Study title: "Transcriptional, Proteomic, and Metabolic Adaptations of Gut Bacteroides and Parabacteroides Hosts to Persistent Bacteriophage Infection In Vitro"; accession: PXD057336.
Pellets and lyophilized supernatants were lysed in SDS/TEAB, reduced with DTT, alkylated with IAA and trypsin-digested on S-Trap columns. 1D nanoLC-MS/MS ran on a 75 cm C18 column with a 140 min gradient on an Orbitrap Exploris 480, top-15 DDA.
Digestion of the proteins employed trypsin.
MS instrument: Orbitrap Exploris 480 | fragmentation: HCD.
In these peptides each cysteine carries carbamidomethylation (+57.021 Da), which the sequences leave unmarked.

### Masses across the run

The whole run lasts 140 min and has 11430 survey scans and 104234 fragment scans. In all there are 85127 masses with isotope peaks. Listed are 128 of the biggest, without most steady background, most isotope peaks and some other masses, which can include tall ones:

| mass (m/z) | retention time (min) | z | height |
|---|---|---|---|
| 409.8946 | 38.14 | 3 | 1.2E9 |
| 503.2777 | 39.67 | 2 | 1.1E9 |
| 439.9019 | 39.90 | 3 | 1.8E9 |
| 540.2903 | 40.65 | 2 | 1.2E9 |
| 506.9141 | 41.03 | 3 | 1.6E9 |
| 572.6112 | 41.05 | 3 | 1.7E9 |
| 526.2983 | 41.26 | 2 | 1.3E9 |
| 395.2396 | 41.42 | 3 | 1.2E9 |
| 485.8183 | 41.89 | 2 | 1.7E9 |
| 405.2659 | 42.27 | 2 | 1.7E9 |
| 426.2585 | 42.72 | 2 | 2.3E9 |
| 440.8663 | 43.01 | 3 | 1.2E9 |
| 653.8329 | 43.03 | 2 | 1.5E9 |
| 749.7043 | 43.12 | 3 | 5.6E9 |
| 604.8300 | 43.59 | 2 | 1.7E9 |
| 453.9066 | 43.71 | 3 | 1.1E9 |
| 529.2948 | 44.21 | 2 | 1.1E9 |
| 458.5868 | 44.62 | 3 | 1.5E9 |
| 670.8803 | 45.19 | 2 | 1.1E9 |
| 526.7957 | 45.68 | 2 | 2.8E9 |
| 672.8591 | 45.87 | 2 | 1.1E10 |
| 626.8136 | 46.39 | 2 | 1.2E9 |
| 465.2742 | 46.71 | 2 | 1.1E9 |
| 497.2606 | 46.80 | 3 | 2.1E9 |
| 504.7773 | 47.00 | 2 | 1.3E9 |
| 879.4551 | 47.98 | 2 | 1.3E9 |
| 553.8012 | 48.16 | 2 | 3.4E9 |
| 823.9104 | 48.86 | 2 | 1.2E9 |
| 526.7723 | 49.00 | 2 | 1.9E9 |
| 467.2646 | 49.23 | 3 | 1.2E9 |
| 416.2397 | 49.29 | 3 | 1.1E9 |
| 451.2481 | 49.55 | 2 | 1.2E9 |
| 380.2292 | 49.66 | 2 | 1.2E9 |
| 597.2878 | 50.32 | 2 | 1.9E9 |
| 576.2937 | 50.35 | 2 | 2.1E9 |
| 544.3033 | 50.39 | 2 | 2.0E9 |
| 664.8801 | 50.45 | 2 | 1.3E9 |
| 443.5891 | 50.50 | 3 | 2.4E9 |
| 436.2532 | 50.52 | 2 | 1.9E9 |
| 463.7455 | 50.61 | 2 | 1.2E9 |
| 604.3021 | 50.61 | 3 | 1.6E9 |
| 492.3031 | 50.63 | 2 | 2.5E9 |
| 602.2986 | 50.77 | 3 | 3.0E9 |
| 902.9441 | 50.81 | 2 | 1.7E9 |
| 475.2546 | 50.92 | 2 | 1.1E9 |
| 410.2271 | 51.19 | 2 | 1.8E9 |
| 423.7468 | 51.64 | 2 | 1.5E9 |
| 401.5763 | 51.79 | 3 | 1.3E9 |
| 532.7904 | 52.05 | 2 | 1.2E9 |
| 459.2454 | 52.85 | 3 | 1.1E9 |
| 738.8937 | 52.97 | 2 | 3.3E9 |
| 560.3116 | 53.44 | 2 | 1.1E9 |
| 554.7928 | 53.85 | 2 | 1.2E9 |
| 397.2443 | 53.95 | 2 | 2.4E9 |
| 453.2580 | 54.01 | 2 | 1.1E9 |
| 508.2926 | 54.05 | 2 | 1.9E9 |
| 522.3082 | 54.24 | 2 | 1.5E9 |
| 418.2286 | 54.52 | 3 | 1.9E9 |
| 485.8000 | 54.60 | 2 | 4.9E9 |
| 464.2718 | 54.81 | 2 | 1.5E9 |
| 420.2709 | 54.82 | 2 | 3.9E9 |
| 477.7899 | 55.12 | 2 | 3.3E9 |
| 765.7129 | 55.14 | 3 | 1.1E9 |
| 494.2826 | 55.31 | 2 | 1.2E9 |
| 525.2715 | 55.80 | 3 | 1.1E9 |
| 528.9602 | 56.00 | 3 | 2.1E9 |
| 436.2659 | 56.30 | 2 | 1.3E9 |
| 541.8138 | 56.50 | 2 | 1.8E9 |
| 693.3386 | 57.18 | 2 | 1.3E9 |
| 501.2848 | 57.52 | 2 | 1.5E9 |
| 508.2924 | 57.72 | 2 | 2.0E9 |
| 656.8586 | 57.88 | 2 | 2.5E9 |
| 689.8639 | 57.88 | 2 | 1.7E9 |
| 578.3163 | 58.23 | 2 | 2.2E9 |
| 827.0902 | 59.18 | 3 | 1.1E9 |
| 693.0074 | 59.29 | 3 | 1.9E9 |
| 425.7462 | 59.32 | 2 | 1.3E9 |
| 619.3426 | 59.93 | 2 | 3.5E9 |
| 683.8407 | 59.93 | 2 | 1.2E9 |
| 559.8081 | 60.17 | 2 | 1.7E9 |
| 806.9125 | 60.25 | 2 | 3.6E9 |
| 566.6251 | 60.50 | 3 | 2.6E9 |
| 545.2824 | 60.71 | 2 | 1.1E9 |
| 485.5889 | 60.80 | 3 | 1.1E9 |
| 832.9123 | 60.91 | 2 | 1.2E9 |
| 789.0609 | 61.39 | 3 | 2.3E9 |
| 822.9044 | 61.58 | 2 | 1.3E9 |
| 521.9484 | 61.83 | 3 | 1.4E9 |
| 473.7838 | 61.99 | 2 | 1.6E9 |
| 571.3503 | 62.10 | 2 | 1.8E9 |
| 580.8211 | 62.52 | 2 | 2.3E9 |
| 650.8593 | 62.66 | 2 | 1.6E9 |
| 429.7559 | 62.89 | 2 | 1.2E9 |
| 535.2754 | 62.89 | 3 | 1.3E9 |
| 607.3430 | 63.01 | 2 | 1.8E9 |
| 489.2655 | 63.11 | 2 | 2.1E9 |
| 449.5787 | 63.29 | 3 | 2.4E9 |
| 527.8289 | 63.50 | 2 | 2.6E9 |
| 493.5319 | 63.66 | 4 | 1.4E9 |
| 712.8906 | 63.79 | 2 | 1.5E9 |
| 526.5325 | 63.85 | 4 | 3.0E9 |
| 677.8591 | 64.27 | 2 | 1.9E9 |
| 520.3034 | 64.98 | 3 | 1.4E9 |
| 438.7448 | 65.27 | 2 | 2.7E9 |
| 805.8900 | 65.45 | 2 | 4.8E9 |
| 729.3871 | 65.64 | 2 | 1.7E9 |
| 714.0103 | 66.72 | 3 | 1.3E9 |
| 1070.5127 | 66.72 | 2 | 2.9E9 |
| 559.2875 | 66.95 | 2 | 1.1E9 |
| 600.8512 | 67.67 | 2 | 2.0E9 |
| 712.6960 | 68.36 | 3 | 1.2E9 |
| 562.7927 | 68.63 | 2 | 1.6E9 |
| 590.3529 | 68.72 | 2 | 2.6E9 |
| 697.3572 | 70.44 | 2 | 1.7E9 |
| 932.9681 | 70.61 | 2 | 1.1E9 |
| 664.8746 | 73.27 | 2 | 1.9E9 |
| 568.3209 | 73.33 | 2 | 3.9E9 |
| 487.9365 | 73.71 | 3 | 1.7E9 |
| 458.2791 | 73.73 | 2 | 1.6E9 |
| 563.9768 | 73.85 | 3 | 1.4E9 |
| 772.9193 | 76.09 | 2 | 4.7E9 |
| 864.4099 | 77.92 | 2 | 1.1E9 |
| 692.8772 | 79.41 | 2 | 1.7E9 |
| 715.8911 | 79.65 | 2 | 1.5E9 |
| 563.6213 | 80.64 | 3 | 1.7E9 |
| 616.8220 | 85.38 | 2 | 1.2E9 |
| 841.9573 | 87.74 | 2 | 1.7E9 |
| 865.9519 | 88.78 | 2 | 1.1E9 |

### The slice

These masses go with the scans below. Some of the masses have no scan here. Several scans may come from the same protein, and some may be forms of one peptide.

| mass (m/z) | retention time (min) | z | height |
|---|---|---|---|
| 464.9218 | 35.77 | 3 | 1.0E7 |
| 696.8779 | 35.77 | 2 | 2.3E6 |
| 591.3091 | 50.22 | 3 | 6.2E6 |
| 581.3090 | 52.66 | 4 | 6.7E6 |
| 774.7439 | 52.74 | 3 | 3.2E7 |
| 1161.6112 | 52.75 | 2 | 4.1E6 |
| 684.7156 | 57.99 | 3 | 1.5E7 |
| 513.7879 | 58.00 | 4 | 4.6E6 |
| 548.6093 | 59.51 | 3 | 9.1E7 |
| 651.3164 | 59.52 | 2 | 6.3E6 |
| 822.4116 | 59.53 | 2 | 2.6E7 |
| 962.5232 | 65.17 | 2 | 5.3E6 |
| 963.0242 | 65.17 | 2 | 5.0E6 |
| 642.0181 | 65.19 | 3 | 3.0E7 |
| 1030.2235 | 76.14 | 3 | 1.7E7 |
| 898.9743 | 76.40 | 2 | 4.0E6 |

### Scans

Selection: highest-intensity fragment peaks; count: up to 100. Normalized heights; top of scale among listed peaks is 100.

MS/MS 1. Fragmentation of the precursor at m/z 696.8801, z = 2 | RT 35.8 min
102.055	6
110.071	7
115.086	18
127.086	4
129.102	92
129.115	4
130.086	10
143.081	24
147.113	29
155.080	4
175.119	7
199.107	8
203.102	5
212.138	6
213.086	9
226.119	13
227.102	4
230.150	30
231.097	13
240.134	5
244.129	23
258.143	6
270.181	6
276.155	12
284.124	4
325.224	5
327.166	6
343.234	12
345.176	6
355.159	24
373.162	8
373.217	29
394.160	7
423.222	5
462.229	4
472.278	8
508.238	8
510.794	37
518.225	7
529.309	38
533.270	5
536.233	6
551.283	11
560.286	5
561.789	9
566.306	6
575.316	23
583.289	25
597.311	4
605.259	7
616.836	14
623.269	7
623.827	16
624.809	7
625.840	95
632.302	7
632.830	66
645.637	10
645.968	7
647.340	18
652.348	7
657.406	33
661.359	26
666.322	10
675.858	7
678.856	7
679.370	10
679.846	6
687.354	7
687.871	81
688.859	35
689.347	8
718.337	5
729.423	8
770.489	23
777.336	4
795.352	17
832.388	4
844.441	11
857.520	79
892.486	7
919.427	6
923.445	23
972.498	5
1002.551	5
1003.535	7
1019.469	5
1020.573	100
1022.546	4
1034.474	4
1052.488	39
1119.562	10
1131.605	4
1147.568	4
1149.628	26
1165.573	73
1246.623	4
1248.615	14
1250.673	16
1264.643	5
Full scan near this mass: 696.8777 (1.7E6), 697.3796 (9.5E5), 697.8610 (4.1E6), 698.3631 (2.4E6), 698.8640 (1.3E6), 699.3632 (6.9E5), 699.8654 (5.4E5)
Suggested sequence: AATEYSLKRPEK
Match confidence: 99%
From: Serine protease (DWX27_19150, A0AAQ0LKL3, Bacteroides intestinalis)
Peak labels: 625.840 [y10^2]; 129.102 [y1-H2O]; 687.871 [parent-H2O^2]; 857.520 [y7]; 529.309 [y4]; 510.794 [y8^2]; 657.406 [y5]; 147.113 [y1]; 1149.628 [y9]; 661.359 [y11^2]; 355.159 [b4-H2O]; 143.081 [b2]; 244.129 [b3]; 770.489 [y6]; 575.316 [y9^2]; 115.086 [a2]; 623.827 [b11^2]; 1250.673 [y10]; 616.836 [y10-H2O^2]; 231.097 [internal TE]; 226.119 [b3-H2O]; 276.155 [y2]; 130.086 [y1-NH3]; 213.086 [internal TE-H2O]; 508.238 [a5]; 199.107 [internal PE-CO]; 605.259 [b6-H2O]; 518.225 [b5-H2O]; 623.269 [b6]; 652.348 [y11-H2O^2]; 394.160 [internal TEY]; 536.233 [b5]; 102.055 [E immonium]; 258.143 [y2-H2O]; 566.306 [y9-H2O^2]; 718.337 [b7-H2O]; 203.102 [internal TE-CO]; 227.102 [internal PE]; 129.115 [R immonium]; 1131.605 [y9-H2O]
Likely also present: TKLEKEDQFEK, 2+, precursor 697.86. Ions: 230.150 [b2]; 343.234 [b3]; 423.222 [y3]; 472.278 [b4]; 551.283 [y4]; 795.352 [y6]; 844.441 [b7]; 923.445 [y7]; 972.498 [b8]; 1052.488 [y8]; 1119.562 [b9]; 1165.573 [y9]; 1248.615 [b10]

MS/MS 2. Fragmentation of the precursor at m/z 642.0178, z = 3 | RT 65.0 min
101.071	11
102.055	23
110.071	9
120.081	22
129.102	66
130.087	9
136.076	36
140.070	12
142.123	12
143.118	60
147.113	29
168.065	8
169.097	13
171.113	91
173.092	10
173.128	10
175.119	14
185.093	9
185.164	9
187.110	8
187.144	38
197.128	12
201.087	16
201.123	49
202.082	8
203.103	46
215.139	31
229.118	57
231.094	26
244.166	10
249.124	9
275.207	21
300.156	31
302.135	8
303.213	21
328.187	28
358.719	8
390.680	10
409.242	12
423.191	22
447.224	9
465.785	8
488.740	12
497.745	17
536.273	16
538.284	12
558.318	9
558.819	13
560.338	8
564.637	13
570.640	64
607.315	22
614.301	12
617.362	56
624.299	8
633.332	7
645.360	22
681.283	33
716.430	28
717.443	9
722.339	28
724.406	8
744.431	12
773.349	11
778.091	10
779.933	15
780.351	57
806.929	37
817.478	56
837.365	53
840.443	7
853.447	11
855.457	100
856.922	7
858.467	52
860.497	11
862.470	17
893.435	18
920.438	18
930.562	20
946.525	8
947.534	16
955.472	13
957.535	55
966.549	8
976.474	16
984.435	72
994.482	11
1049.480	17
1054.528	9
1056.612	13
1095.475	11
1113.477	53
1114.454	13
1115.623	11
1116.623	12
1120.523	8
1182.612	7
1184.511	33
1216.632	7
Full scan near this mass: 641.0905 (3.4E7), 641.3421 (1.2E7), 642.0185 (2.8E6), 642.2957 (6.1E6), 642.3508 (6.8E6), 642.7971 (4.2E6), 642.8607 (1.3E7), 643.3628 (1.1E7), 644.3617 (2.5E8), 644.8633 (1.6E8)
Suggested sequence: ITPPGDAENVLTVGAVDKK
Match confidence: 99%
From: Serine protease (DWX27_19150, A0AAQ0LKL3, Bacteroides intestinalis)
Peak labels: 855.457 [y17^2]; 129.102 [y1-H2O]; 570.640 [y17^3]; 617.362 [y6]; 817.478 [y8]; 187.144 [a2]; 806.929 [y16^2]; 215.139 [b2]; 147.113 [y1]; 716.430 [y7]; 102.055 [E immonium]; 275.207 [y2]; 930.562 [y9]; 976.474 [b10-H2O]; 197.128 [b2-H2O]; 409.242 [b4]; 994.482 [b10]; 130.087 [y1-NH3]; 560.338 [y5]; 187.110 [y3-NH3^2]; 358.719 [y7^2]; 465.785 [y9^2]
Likely also present: VAEFDDALM[+15.9949]EK, 2+, precursor 642.30. Ions: 171.113 [b2]; 300.156 [b3]; 423.191 [y3]; 447.224 [b4]; 536.273 [y4]; 607.315 [y5]; 722.339 [y6]; 837.365 [y7]; 984.435 [y8]; 1113.477 [y9]; 1184.511 [y10]

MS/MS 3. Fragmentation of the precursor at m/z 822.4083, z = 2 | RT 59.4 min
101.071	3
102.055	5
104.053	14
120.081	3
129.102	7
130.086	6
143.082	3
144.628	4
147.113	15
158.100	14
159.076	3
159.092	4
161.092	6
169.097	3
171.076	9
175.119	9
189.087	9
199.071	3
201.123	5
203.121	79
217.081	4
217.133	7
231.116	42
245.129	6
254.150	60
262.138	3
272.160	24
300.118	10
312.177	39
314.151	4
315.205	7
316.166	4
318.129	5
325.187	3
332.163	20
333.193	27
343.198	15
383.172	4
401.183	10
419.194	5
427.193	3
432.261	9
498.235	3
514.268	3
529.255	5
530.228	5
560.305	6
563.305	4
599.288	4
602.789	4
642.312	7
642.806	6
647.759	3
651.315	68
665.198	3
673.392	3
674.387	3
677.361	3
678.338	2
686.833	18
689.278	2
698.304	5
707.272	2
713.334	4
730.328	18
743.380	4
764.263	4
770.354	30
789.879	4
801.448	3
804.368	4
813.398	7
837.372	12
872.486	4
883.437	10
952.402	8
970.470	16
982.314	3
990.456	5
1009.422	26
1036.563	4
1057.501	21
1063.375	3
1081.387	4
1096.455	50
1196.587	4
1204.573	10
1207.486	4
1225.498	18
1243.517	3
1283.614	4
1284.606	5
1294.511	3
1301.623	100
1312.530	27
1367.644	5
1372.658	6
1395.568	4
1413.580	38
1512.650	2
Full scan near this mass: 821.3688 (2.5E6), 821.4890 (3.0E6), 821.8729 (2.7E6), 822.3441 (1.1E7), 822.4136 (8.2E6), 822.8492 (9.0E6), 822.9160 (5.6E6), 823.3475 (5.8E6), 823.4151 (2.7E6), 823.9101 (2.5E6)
Suggested sequence: GTLAPFSSIGNTADHR
Match confidence: 99%
From: Serine protease (DWX27_19150, A0AAQ0LKL3, Bacteroides intestinalis)
Peak labels: 1301.623 [y12]; 651.315 [y12^2]; 254.150 [b3-H2O]; 312.177 [y2]; 770.354 [y7]; 272.160 [b3]; 1057.501 [y10]; 332.163 [internal PFS]; 686.833 [y13^2]; 970.470 [y9]; 343.198 [b4]; 883.437 [y8]; 1204.573 [y11]; 175.119 [y1]; 642.312 [y12-H2O^2]; 315.205 [a4]; 813.398 [parent-H2O^2]; 217.133 [internal PF-CO]; 642.806 [y12-NH3^2]; 245.129 [internal PF]; 1372.658 [y13]; 529.255 [y10^2]; 1284.606 [y12-NH3]; 201.123 [internal SI]; 419.194 [internal PFSS]; 314.151 [internal PFS-H2O]; 713.334 [y6]; 599.288 [y5]; 743.380 [y14^2]; 1283.614 [y12-H2O]; 316.166 [internal APF]; 602.789 [y11^2]; 169.097 [internal AP]; 120.081 [F immonium]; 159.076 [b2]; 325.187 [b4-H2O]
Likely also present: GAM[+15.9949]GNCYAQLGQLDK, 2+, precursor 821.37. Ions: 147.113 [y1]; 262.138 [y2]; 560.305 [y5]; 673.392 [y6]; 801.448 [y7]; 872.486 [y8]

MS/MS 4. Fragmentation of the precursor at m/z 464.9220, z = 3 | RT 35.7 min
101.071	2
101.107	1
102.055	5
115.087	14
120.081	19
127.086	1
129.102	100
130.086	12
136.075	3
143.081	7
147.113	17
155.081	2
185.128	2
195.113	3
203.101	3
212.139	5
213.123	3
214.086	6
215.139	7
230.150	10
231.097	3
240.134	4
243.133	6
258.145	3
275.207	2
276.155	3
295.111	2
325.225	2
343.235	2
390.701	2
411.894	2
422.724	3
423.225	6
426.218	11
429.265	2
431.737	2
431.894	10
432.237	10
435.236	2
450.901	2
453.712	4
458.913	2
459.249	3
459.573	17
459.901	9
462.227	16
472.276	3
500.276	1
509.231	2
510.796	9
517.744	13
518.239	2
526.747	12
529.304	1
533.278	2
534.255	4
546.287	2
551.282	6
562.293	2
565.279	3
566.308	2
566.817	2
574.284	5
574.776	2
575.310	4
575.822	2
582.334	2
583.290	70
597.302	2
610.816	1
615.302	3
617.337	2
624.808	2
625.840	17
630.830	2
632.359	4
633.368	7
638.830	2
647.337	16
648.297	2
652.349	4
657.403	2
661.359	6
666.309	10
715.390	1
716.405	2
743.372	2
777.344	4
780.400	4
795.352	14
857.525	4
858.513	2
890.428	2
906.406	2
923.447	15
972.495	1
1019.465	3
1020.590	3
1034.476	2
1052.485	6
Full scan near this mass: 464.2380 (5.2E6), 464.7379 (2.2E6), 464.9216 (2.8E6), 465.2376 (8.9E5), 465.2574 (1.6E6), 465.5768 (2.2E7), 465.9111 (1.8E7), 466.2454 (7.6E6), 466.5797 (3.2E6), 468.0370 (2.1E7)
Same neutral mass as scan 1, in a different charge state and at about the same time. Recurring here: scan 1's y2, y4, y5, y7, y8^2, y9^2, y10^2 and y11^2.
Suggested sequence: AATEYSLKRPEK
Match confidence: 99%
From: Serine protease (DWX27_19150, A0AAQ0LKL3, Bacteroides intestinalis)
Peak labels: 129.102 [y1-H2O]; 625.840 [y10^2]; 147.113 [y1]; 115.087 [a2]; 130.086 [y1-NH3]; 510.796 [y8^2]; 143.081 [b2]; 661.359 [y11^2]; 102.055 [E immonium]; 652.349 [y11-H2O^2]; 857.525 [y7]; 575.310 [y9^2]; 276.155 [y2]; 258.145 [y2-H2O]; 1020.590 [y8]; 136.075 [Y immonium]; 459.249 [parent-NH3^3]; 657.403 [y5]; 458.913 [parent-H2O^3]; 566.308 [y9-H2O^2]; 429.265 [y7^2]; 101.107 [K immonium]; 529.304 [y4]
Likely also present: TKLEKEDQFEK, 3+, precursor 465.58. Ions: 230.150 [b2]; 343.235 [b3]; 423.225 [y3]; 472.276 [b4]; 551.282 [y4]; 666.309 [y5]; 795.352 [y6]; 923.447 [y7]; 972.495 [b8]; 1052.485 [y8]

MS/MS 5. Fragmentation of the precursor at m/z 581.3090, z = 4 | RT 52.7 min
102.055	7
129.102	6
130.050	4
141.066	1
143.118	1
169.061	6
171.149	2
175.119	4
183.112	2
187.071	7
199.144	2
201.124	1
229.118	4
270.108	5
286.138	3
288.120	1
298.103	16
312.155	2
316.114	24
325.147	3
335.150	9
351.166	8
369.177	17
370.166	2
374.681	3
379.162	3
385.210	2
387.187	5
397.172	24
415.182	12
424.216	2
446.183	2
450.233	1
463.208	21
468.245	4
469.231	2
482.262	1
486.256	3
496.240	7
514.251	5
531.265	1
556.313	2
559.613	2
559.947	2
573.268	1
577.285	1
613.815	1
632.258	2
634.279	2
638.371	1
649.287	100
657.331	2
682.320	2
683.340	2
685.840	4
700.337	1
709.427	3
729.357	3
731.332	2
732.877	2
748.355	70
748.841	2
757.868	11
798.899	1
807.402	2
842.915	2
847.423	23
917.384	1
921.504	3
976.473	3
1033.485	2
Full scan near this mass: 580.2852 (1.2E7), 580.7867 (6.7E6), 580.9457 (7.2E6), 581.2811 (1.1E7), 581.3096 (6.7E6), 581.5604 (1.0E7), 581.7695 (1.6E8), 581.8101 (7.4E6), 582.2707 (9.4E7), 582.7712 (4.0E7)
Suggested sequence: VKPDVVAVGSGSDVIRPDGNQGR
Match confidence: 90%
From: Serine protease (DWX27_19150, A0AAQ0LKL3, Bacteroides intestinalis)
Peak labels: 757.868 [y15^2]; 175.119 [y1]; 685.840 [y13^2]; 729.357 [y14^2]; 709.427 [b7]; 807.402 [y16^2]; 657.331 [y12^2]; 842.915 [y17^2]; 531.265 [y5]; 613.815 [y11^2]
Likely also present: EGEVVWQCR, 2+, precursor 581.77. Ions: 187.071 [b2]; 316.114 [b3]; 335.150 [y2]; 415.182 [b4]; 463.208 [y3]; 514.251 [b5]; 649.287 [y4]; 748.355 [y5]; 847.423 [y6]; 976.473 [y7]; 1033.485 [y8]

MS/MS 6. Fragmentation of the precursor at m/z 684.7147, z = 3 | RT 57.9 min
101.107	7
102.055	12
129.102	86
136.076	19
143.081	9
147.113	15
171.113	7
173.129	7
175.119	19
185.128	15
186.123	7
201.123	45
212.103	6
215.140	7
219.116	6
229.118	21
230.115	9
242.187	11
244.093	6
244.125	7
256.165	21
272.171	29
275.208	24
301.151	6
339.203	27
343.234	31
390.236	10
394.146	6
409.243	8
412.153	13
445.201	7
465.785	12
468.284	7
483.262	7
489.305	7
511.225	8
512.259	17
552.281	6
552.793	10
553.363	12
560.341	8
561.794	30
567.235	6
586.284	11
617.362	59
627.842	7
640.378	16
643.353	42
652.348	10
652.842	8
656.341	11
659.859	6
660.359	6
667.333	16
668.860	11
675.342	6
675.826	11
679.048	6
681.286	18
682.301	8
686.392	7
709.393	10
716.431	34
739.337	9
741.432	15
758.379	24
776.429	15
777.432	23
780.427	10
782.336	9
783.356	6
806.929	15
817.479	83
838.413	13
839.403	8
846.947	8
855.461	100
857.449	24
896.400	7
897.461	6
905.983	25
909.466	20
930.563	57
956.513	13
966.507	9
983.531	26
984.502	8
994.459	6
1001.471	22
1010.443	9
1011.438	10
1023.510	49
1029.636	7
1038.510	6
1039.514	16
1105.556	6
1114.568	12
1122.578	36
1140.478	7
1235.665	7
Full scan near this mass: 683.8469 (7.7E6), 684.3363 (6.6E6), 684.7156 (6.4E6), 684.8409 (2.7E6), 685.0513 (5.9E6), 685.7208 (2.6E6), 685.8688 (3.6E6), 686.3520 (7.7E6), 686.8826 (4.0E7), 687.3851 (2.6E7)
Relative to scan 2, the neutral mass is about 128.09 Da heavier. Shared peaks include scan 2's y5, y6, y7, y8, y9, y9^2, y16^2 and y17^2. Shifted by that mass: that scan's b2 to 343.234 (b3 here), b10 to 1122.578 (b11 here).
Suggested sequence: KITPPGDAENVLTVGAVDKK
Match confidence: 99%
From: Serine protease (DWX27_19150, A0AAQ0LKL3, Bacteroides intestinalis)
Peak labels: 855.461 [y17^2]; 129.102 [y1-H2O]; 817.479 [y8]; 617.362 [y6]; 930.563 [y9]; 1023.510 [b10]; 201.123 [internal TV]; 1122.578 [b11]; 716.431 [y7]; 343.234 [b3]; 561.794 [b11^2]; 905.983 [y18^2]; 275.208 [y2]; 909.466 [b9]; 512.259 [b10^2]; 147.113 [y1]; 806.929 [y16^2]; 102.055 [E immonium]; 465.785 [y9^2]; 668.860 [b13^2]; 242.187 [b2]; 552.793 [b11-H2O^2]; 709.393 [b7]; 390.236 [y3]; 780.427 [b8]; 409.243 [y8^2]; 560.341 [y5]; 846.947 [y17-NH3^2]; 489.305 [y4]; 171.113 [internal AV]; 173.129 [internal TV-CO]; 1235.665 [b12]; 101.107 [a1]; 1029.636 [y10]; 215.140 [internal IT]; 660.359 [b13-H2O^2 M+1]; 244.093 [internal EN]; 679.048 [parent-NH3^3]; 897.461 [y18-NH3^2]; 659.859 [b13-H2O^2]; 1105.556 [b11-NH3]

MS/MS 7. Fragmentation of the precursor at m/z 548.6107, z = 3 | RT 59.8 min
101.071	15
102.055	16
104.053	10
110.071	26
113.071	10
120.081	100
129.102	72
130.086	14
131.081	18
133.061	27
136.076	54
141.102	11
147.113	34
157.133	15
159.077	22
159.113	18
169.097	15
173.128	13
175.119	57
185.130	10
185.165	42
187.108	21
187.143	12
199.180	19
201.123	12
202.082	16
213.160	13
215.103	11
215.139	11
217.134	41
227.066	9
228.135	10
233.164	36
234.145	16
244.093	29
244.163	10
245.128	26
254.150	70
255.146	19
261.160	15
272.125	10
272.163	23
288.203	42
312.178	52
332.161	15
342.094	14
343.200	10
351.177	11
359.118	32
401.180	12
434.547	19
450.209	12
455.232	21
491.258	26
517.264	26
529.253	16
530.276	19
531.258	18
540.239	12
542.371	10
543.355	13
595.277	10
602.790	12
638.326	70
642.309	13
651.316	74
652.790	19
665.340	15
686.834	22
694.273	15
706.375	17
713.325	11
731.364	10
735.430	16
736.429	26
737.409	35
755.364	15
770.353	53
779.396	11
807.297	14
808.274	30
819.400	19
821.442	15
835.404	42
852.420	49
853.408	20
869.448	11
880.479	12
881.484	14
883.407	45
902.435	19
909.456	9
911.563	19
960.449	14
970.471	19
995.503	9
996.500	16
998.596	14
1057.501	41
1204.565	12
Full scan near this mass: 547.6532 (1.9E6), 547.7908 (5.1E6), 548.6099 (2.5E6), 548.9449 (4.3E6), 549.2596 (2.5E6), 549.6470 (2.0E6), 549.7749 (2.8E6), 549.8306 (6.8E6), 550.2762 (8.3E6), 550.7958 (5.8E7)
Same neutral mass as scan 3, at another charge and at about the same time. The peaks in common include scan 3's y7, y9, y10, y10^2, y11, y11^2, y12^2 and y13^2.
Suggested sequence: GTLAPFSSIGNTADHR
Match confidence: 99%
From: Serine protease (DWX27_19150, A0AAQ0LKL3, Bacteroides intestinalis)
Peak labels: 120.081 [F immonium]; 651.316 [y12^2]; 254.150 [b3-H2O]; 175.119 [y1]; 770.353 [y7]; 312.178 [y2]; 1057.501 [y10]; 110.071 [H immonium]; 272.163 [b3]; 159.077 [b2]; 686.834 [y13^2]; 970.471 [y9]; 131.081 [a2]; 529.253 [y10^2]; 332.161 [internal PFS]; 642.309 [y12-H2O^2]; 1204.565 [y11]; 602.790 [y11^2]; 244.163 [a3]; 343.200 [b4]

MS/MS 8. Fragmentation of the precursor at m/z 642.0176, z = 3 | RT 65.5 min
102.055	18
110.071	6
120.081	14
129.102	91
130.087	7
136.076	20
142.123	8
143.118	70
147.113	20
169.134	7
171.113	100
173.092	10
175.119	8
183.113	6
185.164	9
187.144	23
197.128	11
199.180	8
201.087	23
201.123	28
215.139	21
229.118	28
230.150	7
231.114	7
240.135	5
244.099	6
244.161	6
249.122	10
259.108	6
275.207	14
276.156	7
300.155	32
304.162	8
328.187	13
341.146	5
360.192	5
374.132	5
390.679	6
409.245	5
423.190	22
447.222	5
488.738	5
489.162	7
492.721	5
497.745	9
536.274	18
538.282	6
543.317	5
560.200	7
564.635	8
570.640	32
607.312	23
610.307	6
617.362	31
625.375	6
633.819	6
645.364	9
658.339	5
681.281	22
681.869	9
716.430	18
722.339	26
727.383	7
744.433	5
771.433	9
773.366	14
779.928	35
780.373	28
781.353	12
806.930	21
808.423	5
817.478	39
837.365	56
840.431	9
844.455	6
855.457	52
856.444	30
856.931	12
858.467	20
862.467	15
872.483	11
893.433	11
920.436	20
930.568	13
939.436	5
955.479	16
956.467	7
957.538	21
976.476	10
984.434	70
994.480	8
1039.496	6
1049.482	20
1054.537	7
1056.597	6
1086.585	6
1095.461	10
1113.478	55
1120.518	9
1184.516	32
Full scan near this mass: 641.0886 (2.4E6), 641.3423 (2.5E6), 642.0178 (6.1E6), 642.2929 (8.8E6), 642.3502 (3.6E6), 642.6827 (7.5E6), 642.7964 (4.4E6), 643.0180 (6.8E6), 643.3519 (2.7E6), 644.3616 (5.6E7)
The same precursor as scan 2 and at about the same time. Recurring here: that scan's y2, y6, y7, y8, y9, y16^2, y17^2 and y17^3.
Suggested sequence: ITPPGDAENVLTVGAVDKK
Match confidence: 99%
From: Serine protease (DWX27_19150, A0AAQ0LKL3, Bacteroides intestinalis)
Peak labels: 129.102 [y1-H2O]; 855.457 [y17^2]; 817.478 [y8]; 570.640 [y17^3]; 617.362 [y6]; 187.144 [a2]; 806.930 [y16^2]; 215.139 [b2]; 147.113 [y1]; 716.430 [y7]; 102.055 [E immonium]; 275.207 [y2]; 930.568 [y9]; 197.128 [b2-H2O]; 976.476 [b10-H2O]; 994.480 [b10]; 130.087 [y1-NH3]; 543.317 [y5-NH3]; 409.245 [b4]
Likely also present: VAEFDDALM[+15.9949]EK, 2+, precursor 642.29. Ions: 171.113 [b2]; 276.156 [y2]; 300.155 [b3]; 423.190 [y3]; 447.222 [b4]; 536.274 [y4]; 607.312 [y5]; 722.339 [y6]; 837.365 [y7]; 984.434 [y8]; 1113.478 [y9]; 1184.516 [y10]

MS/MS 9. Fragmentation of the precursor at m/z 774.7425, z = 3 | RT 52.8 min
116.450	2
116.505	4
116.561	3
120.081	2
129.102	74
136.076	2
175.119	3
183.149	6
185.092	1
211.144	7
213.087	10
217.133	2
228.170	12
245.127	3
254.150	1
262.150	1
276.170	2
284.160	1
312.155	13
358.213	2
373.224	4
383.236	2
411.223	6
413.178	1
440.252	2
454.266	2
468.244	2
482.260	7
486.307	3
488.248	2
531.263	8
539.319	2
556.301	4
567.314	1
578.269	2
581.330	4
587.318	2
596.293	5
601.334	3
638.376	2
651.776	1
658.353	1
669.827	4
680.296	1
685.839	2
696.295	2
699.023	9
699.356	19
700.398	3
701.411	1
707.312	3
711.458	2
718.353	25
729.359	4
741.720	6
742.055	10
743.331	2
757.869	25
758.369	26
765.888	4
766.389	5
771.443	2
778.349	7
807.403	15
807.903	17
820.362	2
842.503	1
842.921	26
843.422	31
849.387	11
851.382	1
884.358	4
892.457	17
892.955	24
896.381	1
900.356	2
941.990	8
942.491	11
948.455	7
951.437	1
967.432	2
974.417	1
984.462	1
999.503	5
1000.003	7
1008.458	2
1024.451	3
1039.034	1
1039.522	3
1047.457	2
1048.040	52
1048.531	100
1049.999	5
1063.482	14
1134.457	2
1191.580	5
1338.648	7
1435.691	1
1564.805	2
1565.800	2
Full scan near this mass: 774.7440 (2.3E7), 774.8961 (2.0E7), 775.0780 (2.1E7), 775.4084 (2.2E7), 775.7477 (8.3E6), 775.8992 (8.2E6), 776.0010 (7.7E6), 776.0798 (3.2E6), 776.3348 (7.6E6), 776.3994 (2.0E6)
The same neutral mass as scan 5, at another charge and at about the same time. Shared peaks include that scan's y1, y5, y13^2, y14^2, y15^2, y16^2 and y17^2.
Suggested sequence: VKPDVVAVGSGSDVIRPDGNQGR
Match confidence: 99%
From: Serine protease (DWX27_19150, A0AAQ0LKL3, Bacteroides intestinalis)
Peak labels: 843.422 [y17^2 M+1]; 758.369 [y15^2 M+1]; 842.921 [y17^2]; 757.869 [y15^2]; 892.955 [y18^2 M+1]; 699.356 [y21^3 M+1]; 807.903 [y16^2 M+1]; 892.457 [y18^2]; 807.403 [y16^2]; 312.155 [internal PDV]; 228.170 [b2]; 942.491 [y19^2 M+1]; 742.055 [y22^3 M+1]; 699.023 [y21^3]; 531.263 [y5]; 941.990 [y19^2]; 1000.003 [y20^2 M+1]; 482.260 [internal PDVVA]; 211.144 [b2-NH3]; 411.223 [internal PDVV]; 741.720 [y22^3]; 999.503 [y20^2]; 729.359 [y14^2]; 556.301 [y10^2]; 581.330 [internal PDVVAV]; 175.119 [y1]; 1039.522 [y21-NH3^2]; 685.839 [y13^2]; 440.252 [b4]; 539.319 [b5]; 1039.034 [y21-H2O^2]
Likely also present: IPFKDVAAECGVSR, 2+, precursor 774.89. Ions: 262.150 [y2]; 358.213 [b3]; 486.307 [b4]; 578.269 [y5]; 601.334 [b5]; 700.398 [b6]; 707.312 [y6]; 771.443 [b7]; 778.349 [y7]; 849.387 [y8]; 948.455 [y9]; 1063.482 [y10]; 1191.580 [y11]; 1338.648 [y12]; 1435.691 [y13]

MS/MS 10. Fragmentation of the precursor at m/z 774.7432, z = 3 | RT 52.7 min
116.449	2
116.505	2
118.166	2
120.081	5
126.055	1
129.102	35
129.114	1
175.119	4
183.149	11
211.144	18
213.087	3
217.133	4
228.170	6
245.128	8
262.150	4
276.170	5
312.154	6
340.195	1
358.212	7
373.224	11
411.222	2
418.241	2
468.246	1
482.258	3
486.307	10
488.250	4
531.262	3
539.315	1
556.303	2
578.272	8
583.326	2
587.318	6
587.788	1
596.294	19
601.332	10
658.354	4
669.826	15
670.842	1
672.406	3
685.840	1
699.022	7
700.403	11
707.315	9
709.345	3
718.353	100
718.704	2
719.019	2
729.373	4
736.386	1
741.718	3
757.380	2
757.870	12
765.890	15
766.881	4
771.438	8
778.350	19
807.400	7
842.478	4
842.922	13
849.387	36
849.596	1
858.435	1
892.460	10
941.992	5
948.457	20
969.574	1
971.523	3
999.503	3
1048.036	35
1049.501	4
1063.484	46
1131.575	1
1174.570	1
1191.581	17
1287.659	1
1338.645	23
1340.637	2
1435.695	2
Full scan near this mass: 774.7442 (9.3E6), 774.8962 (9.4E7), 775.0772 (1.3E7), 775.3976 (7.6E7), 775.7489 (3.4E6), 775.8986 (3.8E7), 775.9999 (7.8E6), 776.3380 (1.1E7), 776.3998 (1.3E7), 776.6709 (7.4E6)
The same neutral mass as scan 5, at another charge and at about the same time. Shared peaks include scan 5's y1, y5, y13^2, y15^2, y16^2 and y17^2.
Suggested sequence: VKPDVVAVGSGSDVIRPDGNQGR
Match confidence: 99%
From: Serine protease (DWX27_19150, A0AAQ0LKL3, Bacteroides intestinalis)
Peak labels: 1048.036 [y21^2]; 211.144 [b2-NH3]; 842.922 [y17^2]; 757.870 [y15^2]; 892.460 [y18^2]; 807.400 [y16^2]; 699.022 [y21^3]; 228.170 [b2]; 941.992 [y19^2]; 175.119 [y1]; 999.503 [y20^2]; 741.718 [y22^3]; 531.262 [y5]; 556.303 [y10^2]; 129.114 [R immonium]; 685.840 [y13^2]; 539.315 [b5]
Likely also present: IPFKDVAAECGVSR, 2+, precursor 774.89. Ions: 262.150 [y2]; 358.212 [b3]; 418.241 [y4]; 486.307 [b4]; 578.272 [y5]; 601.332 [b5]; 700.403 [b6]; 707.315 [y6]; 771.438 [b7]; 778.350 [y7]; 842.478 [b8]; 849.387 [y8]; 948.457 [y9]; 971.523 [b9]; 1063.484 [y10]; 1191.581 [y11]; 1338.645 [y12]; 1435.695 [y13]

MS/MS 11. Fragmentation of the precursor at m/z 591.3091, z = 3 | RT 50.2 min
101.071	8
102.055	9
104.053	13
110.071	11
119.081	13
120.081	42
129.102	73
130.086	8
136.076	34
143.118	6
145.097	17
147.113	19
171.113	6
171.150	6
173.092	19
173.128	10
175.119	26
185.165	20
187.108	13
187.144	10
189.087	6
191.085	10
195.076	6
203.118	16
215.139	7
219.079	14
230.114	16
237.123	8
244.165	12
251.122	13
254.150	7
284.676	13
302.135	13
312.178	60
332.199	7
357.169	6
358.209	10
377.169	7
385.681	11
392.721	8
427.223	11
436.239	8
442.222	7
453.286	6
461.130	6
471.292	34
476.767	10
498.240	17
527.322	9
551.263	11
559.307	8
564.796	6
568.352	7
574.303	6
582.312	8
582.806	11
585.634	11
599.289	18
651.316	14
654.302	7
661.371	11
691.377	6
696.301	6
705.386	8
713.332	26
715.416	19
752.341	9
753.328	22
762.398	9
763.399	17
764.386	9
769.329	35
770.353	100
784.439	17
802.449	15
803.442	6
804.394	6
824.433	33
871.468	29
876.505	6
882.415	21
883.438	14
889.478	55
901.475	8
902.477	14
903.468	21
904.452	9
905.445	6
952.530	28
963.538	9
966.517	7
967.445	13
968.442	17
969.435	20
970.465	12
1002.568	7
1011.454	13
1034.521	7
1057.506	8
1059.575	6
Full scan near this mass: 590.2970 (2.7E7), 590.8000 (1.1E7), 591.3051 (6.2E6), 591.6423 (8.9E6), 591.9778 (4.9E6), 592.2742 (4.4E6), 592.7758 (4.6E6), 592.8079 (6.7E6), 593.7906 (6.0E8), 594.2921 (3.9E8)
Relative to scan 7, this peptide measures about 128.10 Da heavier. Shared peaks include that scan's y1, y2, y7, y9, y10 and y12^2. Moved by the same mass: scan 7's b4 to 471.292 (b5 here).
Suggested sequence: KGTLAPFSSIGNTADHR
Match confidence: 99%
From: Serine protease (DWX27_19150, A0AAQ0LKL3, Bacteroides intestinalis)
Peak labels: 770.353 [y7]; 312.178 [y2]; 889.478 [b9]; 120.081 [F immonium]; 471.292 [b5]; 871.468 [b9-H2O]; 175.119 [y1]; 713.332 [y6]; 753.328 [y7-NH3]; 173.092 [internal TA]; 715.416 [b7]; 599.289 [y5]; 498.240 [y4]; 145.097 [internal TA-CO]; 784.439 [b8-H2O]; 802.449 [b8]; 651.316 [y12^2]; 883.438 [y8]; 284.676 [b6^2]; 970.465 [y9]; 110.071 [H immonium]; 385.681 [y7^2]; 585.634 [parent-NH3^3]; 358.209 [b7^2]; 187.144 [internal TL-CO]; 752.341 [y7-H2O]; 436.239 [b9-H2O^2]; 1057.506 [y10]; 392.721 [b8-H2O^2]; 215.139 [internal TL]; 377.169 [y7-NH3^2]; 442.222 [y8^2]; 1002.568 [b10]; 1059.575 [b11]; 453.286 [b5-H2O]; 171.113 [internal IG]; 143.118 [internal IG-CO]; 357.169 [y6^2]; 696.301 [y6-NH3]
Likely also present: TQKYELLMR, 2+, precursor 591.32. Ions: 230.114 [b2]; 661.371 [y5]; 763.399 [b6]; 824.433 [y6]; 952.530 [y7]

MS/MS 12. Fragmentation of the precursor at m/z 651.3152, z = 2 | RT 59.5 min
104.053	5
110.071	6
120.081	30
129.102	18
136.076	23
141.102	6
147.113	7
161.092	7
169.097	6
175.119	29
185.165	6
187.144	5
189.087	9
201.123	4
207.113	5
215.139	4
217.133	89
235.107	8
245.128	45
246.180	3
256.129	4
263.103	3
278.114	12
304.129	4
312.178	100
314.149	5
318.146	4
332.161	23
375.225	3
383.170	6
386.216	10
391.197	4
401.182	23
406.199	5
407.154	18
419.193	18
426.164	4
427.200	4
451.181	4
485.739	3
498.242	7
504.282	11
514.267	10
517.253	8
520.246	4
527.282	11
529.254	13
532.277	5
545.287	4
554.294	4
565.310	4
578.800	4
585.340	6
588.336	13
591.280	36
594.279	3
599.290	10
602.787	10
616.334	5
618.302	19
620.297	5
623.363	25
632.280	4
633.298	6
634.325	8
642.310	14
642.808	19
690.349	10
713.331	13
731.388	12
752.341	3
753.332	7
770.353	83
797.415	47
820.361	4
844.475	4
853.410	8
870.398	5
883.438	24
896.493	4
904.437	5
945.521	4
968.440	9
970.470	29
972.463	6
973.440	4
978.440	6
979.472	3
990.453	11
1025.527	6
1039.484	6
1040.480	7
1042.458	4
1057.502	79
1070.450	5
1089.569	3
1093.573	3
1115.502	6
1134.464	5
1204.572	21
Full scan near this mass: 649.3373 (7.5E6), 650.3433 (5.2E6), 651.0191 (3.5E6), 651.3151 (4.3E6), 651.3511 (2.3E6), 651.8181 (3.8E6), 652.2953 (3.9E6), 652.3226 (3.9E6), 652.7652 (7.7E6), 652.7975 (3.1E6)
Against scan 3, this peptide measures about 342.19 Da lighter. The two peak together, so the shorter may have broken off the longer in the ion source. Recurring here: scan 3's y6, y7, y8, y9, y10, y10^2, y11 and y11^2.
Suggested sequence: PFSSIGNTADHR
Match confidence: 99%
From: Serine protease (DWX27_19150, A0AAQ0LKL3, Bacteroides intestinalis)
Peak labels: 312.178 [y2]; 217.133 [a2]; 770.353 [y7]; 1057.502 [y10]; 245.128 [b2]; 120.081 [F immonium]; 175.119 [y1]; 970.470 [y9]; 883.438 [y8]; 332.161 [b3]; 401.182 [b4-H2O]; 1204.572 [y11]; 642.808 [parent-NH3^2]; 419.193 [b4]; 642.310 [parent-H2O^2]; 713.331 [y6]; 529.254 [y10^2]; 990.453 [b10]; 504.282 [a5]; 602.787 [y11^2]; 514.267 [b5-H2O]; 599.290 [y5]; 235.107 [internal FS]; 498.242 [y4]; 753.332 [y7-NH3]; 1040.480 [y10-NH3]; 1039.484 [y10-H2O]; 110.071 [H immonium]; 532.277 [b5]; 314.149 [b3-H2O]; 207.113 [internal FS-CO]; 427.200 [y3]; 391.197 [a4]; 520.246 [y10-H2O^2]; 201.123 [internal SI]; 752.341 [y7-H2O]; 594.279 [y11-NH3^2]; 485.739 [y9^2]

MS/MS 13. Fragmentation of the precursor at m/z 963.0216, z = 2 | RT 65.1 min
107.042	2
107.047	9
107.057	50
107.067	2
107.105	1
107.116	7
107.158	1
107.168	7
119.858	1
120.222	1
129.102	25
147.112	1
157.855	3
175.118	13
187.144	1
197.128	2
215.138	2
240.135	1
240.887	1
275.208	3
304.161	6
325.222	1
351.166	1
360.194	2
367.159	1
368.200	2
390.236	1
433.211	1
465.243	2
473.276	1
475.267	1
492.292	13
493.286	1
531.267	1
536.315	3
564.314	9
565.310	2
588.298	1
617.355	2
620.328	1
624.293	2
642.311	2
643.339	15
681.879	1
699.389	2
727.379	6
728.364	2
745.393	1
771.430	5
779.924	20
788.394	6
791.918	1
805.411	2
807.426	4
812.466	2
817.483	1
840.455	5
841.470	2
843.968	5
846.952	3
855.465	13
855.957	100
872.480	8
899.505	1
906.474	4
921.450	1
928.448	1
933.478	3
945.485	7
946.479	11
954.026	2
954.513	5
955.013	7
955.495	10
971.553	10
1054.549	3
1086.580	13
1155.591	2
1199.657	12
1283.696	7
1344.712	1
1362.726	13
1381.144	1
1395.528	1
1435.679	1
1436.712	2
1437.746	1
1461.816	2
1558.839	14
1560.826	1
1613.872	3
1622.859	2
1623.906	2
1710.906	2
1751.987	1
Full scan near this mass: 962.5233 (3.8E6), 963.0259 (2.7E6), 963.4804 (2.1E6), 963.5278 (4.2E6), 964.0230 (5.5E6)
Compared with scan 2, this peptide measures about 1.00 Da heavier. Shared peaks include that scan's b2, y1, y2, y6 and y8. Shifted by that mass, divided by the ion's charge: scan 2's y16^2 to 807.426, y17^2 to 855.957.
Suggested sequence: ITPPGDAEN[+0.9840]VLTVGAVDKK
Match confidence: 85%
From: Serine protease (DWX27_19150, A0AAQ0LKL3, Bacteroides intestinalis)
Peak labels: 855.957 [y17^2]; 129.102 [y1-H2O]; 564.314 [y11-NH3^2]; 955.013 [parent-NH3^2 M+1]; 954.513 [parent-NH3^2]; 906.474 [y18^2]; 807.426 [y16^2]; 846.952 [y17-H2O^2]; 275.208 [y2]; 1436.712 [b15]; 954.026 [parent-H2O^2]; 617.355 [y6]; 197.128 [b2-H2O]; 1710.906 [y17]; 215.138 [b2]; 367.159 [internal PPGD]; 817.483 [y8]; 187.144 [a2]; 1344.712 [y13]; 147.112 [y1]; 390.236 [y3]

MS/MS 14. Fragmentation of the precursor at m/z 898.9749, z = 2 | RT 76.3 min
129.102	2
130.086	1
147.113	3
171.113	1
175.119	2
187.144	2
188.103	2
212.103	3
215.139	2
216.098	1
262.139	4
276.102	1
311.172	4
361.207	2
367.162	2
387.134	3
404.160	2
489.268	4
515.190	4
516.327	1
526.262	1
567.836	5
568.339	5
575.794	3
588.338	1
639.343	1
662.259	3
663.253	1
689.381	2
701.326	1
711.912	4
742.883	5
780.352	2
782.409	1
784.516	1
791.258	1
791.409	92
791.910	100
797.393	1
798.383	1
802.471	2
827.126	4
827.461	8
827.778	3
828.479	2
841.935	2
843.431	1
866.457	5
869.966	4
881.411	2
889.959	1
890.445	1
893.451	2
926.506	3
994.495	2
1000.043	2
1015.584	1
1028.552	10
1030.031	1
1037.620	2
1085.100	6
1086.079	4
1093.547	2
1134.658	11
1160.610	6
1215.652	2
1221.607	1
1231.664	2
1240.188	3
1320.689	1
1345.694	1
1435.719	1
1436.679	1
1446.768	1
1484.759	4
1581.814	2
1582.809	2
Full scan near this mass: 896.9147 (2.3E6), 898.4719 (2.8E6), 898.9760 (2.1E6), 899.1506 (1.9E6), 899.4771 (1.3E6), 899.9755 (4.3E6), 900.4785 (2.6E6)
Suggested sequence: ITPPGDAENVLTVGAVDK as its M+1 isotope
Match confidence: 99%
From: Serine protease (DWX27_19150, A0AAQ0LKL3, Bacteroides intestinalis)
Peak labels: 791.910 [y16^2 M+1]; 791.409 [y16^2]; 742.883 [y15^2]; 1484.759 [y15]; 262.139 [y2]; 489.268 [y5]; 147.113 [y1]; 367.162 [internal PPGD]; 129.102 [y1-H2O]; 187.144 [a2]; 361.207 [y3]; 1582.809 [y16 M+1]; 841.935 [y17^2]; 689.381 [y7]; 802.471 [y8]; 1581.814 [y16]; 215.139 [b2]; 994.495 [b10]; 1215.652 [y12]; 889.959 [parent-NH3^2]; 588.338 [y6]; 782.409 [y16-H2O^2]; 1015.584 [y10]; 130.086 [y1-NH3]

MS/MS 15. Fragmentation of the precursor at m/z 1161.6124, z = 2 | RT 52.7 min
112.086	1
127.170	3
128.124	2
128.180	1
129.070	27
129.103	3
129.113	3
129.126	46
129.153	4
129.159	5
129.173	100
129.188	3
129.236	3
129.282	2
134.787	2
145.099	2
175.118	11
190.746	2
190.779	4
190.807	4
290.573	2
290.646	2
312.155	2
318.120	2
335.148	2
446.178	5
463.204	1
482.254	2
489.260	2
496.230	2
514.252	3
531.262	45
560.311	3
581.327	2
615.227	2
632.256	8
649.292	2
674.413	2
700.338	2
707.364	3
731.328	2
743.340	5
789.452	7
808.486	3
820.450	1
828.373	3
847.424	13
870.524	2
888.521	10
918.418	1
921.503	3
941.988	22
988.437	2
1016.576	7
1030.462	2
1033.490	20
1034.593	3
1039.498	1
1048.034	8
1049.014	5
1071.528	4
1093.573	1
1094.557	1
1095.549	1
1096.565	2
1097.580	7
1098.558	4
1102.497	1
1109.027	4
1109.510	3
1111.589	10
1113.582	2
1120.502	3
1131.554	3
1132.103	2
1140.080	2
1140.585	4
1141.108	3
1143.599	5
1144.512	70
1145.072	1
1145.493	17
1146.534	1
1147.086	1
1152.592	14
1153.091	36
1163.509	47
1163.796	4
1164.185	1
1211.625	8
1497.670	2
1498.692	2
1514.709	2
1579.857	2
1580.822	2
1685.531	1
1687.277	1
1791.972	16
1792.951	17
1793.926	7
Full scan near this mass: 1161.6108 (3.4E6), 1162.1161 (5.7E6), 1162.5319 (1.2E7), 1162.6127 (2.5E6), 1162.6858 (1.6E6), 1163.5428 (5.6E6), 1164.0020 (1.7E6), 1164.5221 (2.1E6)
Same neutral mass as scan 10, at another charge and at about the same time. Recurring here: that scan's y1, y5, y19^2 and y21^2.
Suggested sequence: VKPDVVAVGSGSDVIRPDGNQGR
Match confidence: 90%
From: Serine protease (DWX27_19150, A0AAQ0LKL3, Bacteroides intestinalis)
Peak labels: 531.262 [y5]; 1153.091 [parent-NH3^2]; 941.988 [y19^2]; 1791.972 [b18]; 1152.592 [parent-H2O^2]; 175.118 [y1]; 1111.589 [y10]; 1048.034 [y21^2]; 1211.625 [b13]; 743.340 [y7]; 129.113 [R immonium]; 808.486 [b8]; 1579.857 [b16]; 312.155 [internal PDV]; 581.327 [internal PDVVAV]; 1514.709 [y15]; 1093.573 [y10-H2O]; 1094.557 [y10-NH3]; 1039.498 [y21-NH3^2]; 112.086 [R-NH3 immonium]

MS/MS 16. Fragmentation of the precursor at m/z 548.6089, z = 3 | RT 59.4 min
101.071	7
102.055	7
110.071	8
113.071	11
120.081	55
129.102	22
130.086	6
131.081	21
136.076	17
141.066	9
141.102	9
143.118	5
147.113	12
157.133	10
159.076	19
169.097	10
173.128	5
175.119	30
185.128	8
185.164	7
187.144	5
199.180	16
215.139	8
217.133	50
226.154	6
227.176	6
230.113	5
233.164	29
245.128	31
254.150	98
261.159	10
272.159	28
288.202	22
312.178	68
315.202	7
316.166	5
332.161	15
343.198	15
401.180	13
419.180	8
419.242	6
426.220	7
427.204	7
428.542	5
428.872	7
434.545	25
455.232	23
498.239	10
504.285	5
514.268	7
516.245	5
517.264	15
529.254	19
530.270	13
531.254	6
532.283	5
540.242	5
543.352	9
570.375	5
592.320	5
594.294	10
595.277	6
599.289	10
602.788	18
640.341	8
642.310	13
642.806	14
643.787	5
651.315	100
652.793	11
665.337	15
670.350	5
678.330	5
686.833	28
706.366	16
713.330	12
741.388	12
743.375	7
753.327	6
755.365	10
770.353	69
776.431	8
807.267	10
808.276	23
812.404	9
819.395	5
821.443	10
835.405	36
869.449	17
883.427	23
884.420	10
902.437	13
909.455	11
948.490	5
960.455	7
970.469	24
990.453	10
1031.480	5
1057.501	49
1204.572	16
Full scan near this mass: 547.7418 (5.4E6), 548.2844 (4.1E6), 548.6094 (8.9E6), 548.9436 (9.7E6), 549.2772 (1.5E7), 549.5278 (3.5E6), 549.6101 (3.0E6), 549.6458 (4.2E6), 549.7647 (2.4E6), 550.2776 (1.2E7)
Same neutral mass as scan 3, at another charge and at about the same time. Recurring here: that scan's y9, y10, y10^2, y11, y11^2, y12^2, y13^2 and y14^2.
Suggested sequence: GTLAPFSSIGNTADHR
Match confidence: 99%
From: Serine protease (DWX27_19150, A0AAQ0LKL3, Bacteroides intestinalis)
Peak labels: 651.315 [y12^2]; 254.150 [b3-H2O]; 770.353 [y7]; 312.178 [y2]; 120.081 [F immonium]; 217.133 [internal PF-CO]; 1057.501 [y10]; 245.128 [internal PF]; 175.119 [y1]; 686.833 [y13^2]; 272.159 [b3]; 970.469 [y9]; 131.081 [a2]; 529.254 [y10^2]; 159.076 [b2]; 602.788 [y11^2]; 1204.572 [y11]; 332.161 [internal PFS]; 343.198 [b4]; 642.806 [y12-NH3^2]; 642.310 [y12-H2O^2]; 713.330 [y6]; 498.239 [y4]; 599.289 [y5]; 157.133 [internal LA-CO]; 169.097 [internal AP]; 141.102 [internal AP-CO]; 141.066 [b2-H2O]; 185.128 [internal LA]; 215.139 [internal TL]; 110.071 [H immonium]; 743.375 [y14^2]; 315.202 [a4]; 427.204 [y3]; 753.327 [y7-NH3]; 316.166 [internal APF]; 187.144 [internal TL-CO]
Likely also present: VNYKGTLIDGTEFDSSYKR, 4+, precursor 549.03. Ions: 640.341 [y5]; 755.365 [y6]; 776.431 [b7]; 902.437 [y7]; 1031.480 [y8]

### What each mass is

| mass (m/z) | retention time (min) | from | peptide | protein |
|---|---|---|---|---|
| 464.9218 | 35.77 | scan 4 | AATEYSLKRPEK | Serine protease (A0AAQ0LKL3) |
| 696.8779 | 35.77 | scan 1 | AATEYSLKRPEK | Serine protease (A0AAQ0LKL3) |
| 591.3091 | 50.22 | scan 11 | KGTLAPFSSIGNTADHR | Serine protease (A0AAQ0LKL3) |
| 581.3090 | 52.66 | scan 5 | VKPDVVAVGSGSDVIRPDGNQGR | Serine protease (A0AAQ0LKL3) |
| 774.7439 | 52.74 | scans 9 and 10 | VKPDVVAVGSGSDVIRPDGNQGR | Serine protease (A0AAQ0LKL3) |
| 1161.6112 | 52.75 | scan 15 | VKPDVVAVGSGSDVIRPDGNQGR | Serine protease (A0AAQ0LKL3) |
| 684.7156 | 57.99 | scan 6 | KITPPGDAENVLTVGAVDKK | Serine protease (A0AAQ0LKL3) |
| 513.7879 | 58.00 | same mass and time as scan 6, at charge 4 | KITPPGDAENVLTVGAVDKK | Serine protease (A0AAQ0LKL3) |
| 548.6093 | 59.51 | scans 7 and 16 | GTLAPFSSIGNTADHR | Serine protease (A0AAQ0LKL3) |
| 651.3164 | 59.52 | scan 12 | PFSSIGNTADHR | Serine protease (A0AAQ0LKL3) |
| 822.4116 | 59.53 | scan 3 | GTLAPFSSIGNTADHR | Serine protease (A0AAQ0LKL3) |
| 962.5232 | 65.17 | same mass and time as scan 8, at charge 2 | ITPPGDAENVLTVGAVDKK | Serine protease (A0AAQ0LKL3) |
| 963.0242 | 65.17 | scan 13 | ITPPGDAEN[+0.9840]VLTVGAVDKK | Serine protease (A0AAQ0LKL3) |
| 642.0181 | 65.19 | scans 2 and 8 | ITPPGDAENVLTVGAVDKK | Serine protease (A0AAQ0LKL3) |
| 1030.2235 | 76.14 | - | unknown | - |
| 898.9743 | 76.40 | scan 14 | ITPPGDAENVLTVGAVDK as its M+1 isotope | Serine protease (A0AAQ0LKL3) |

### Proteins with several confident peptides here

- Scans 1, 2, 3, 4, 5, 6, 7, 8, 9, 10, 11, 12, 13, 14, 15 and 16: 8 peptides of Serine protease (DWX27_19150, A0AAQ0LKL3, Bacteroides intestinalis). These scans cover residues 34-45 and 331-389 of its 456 residues.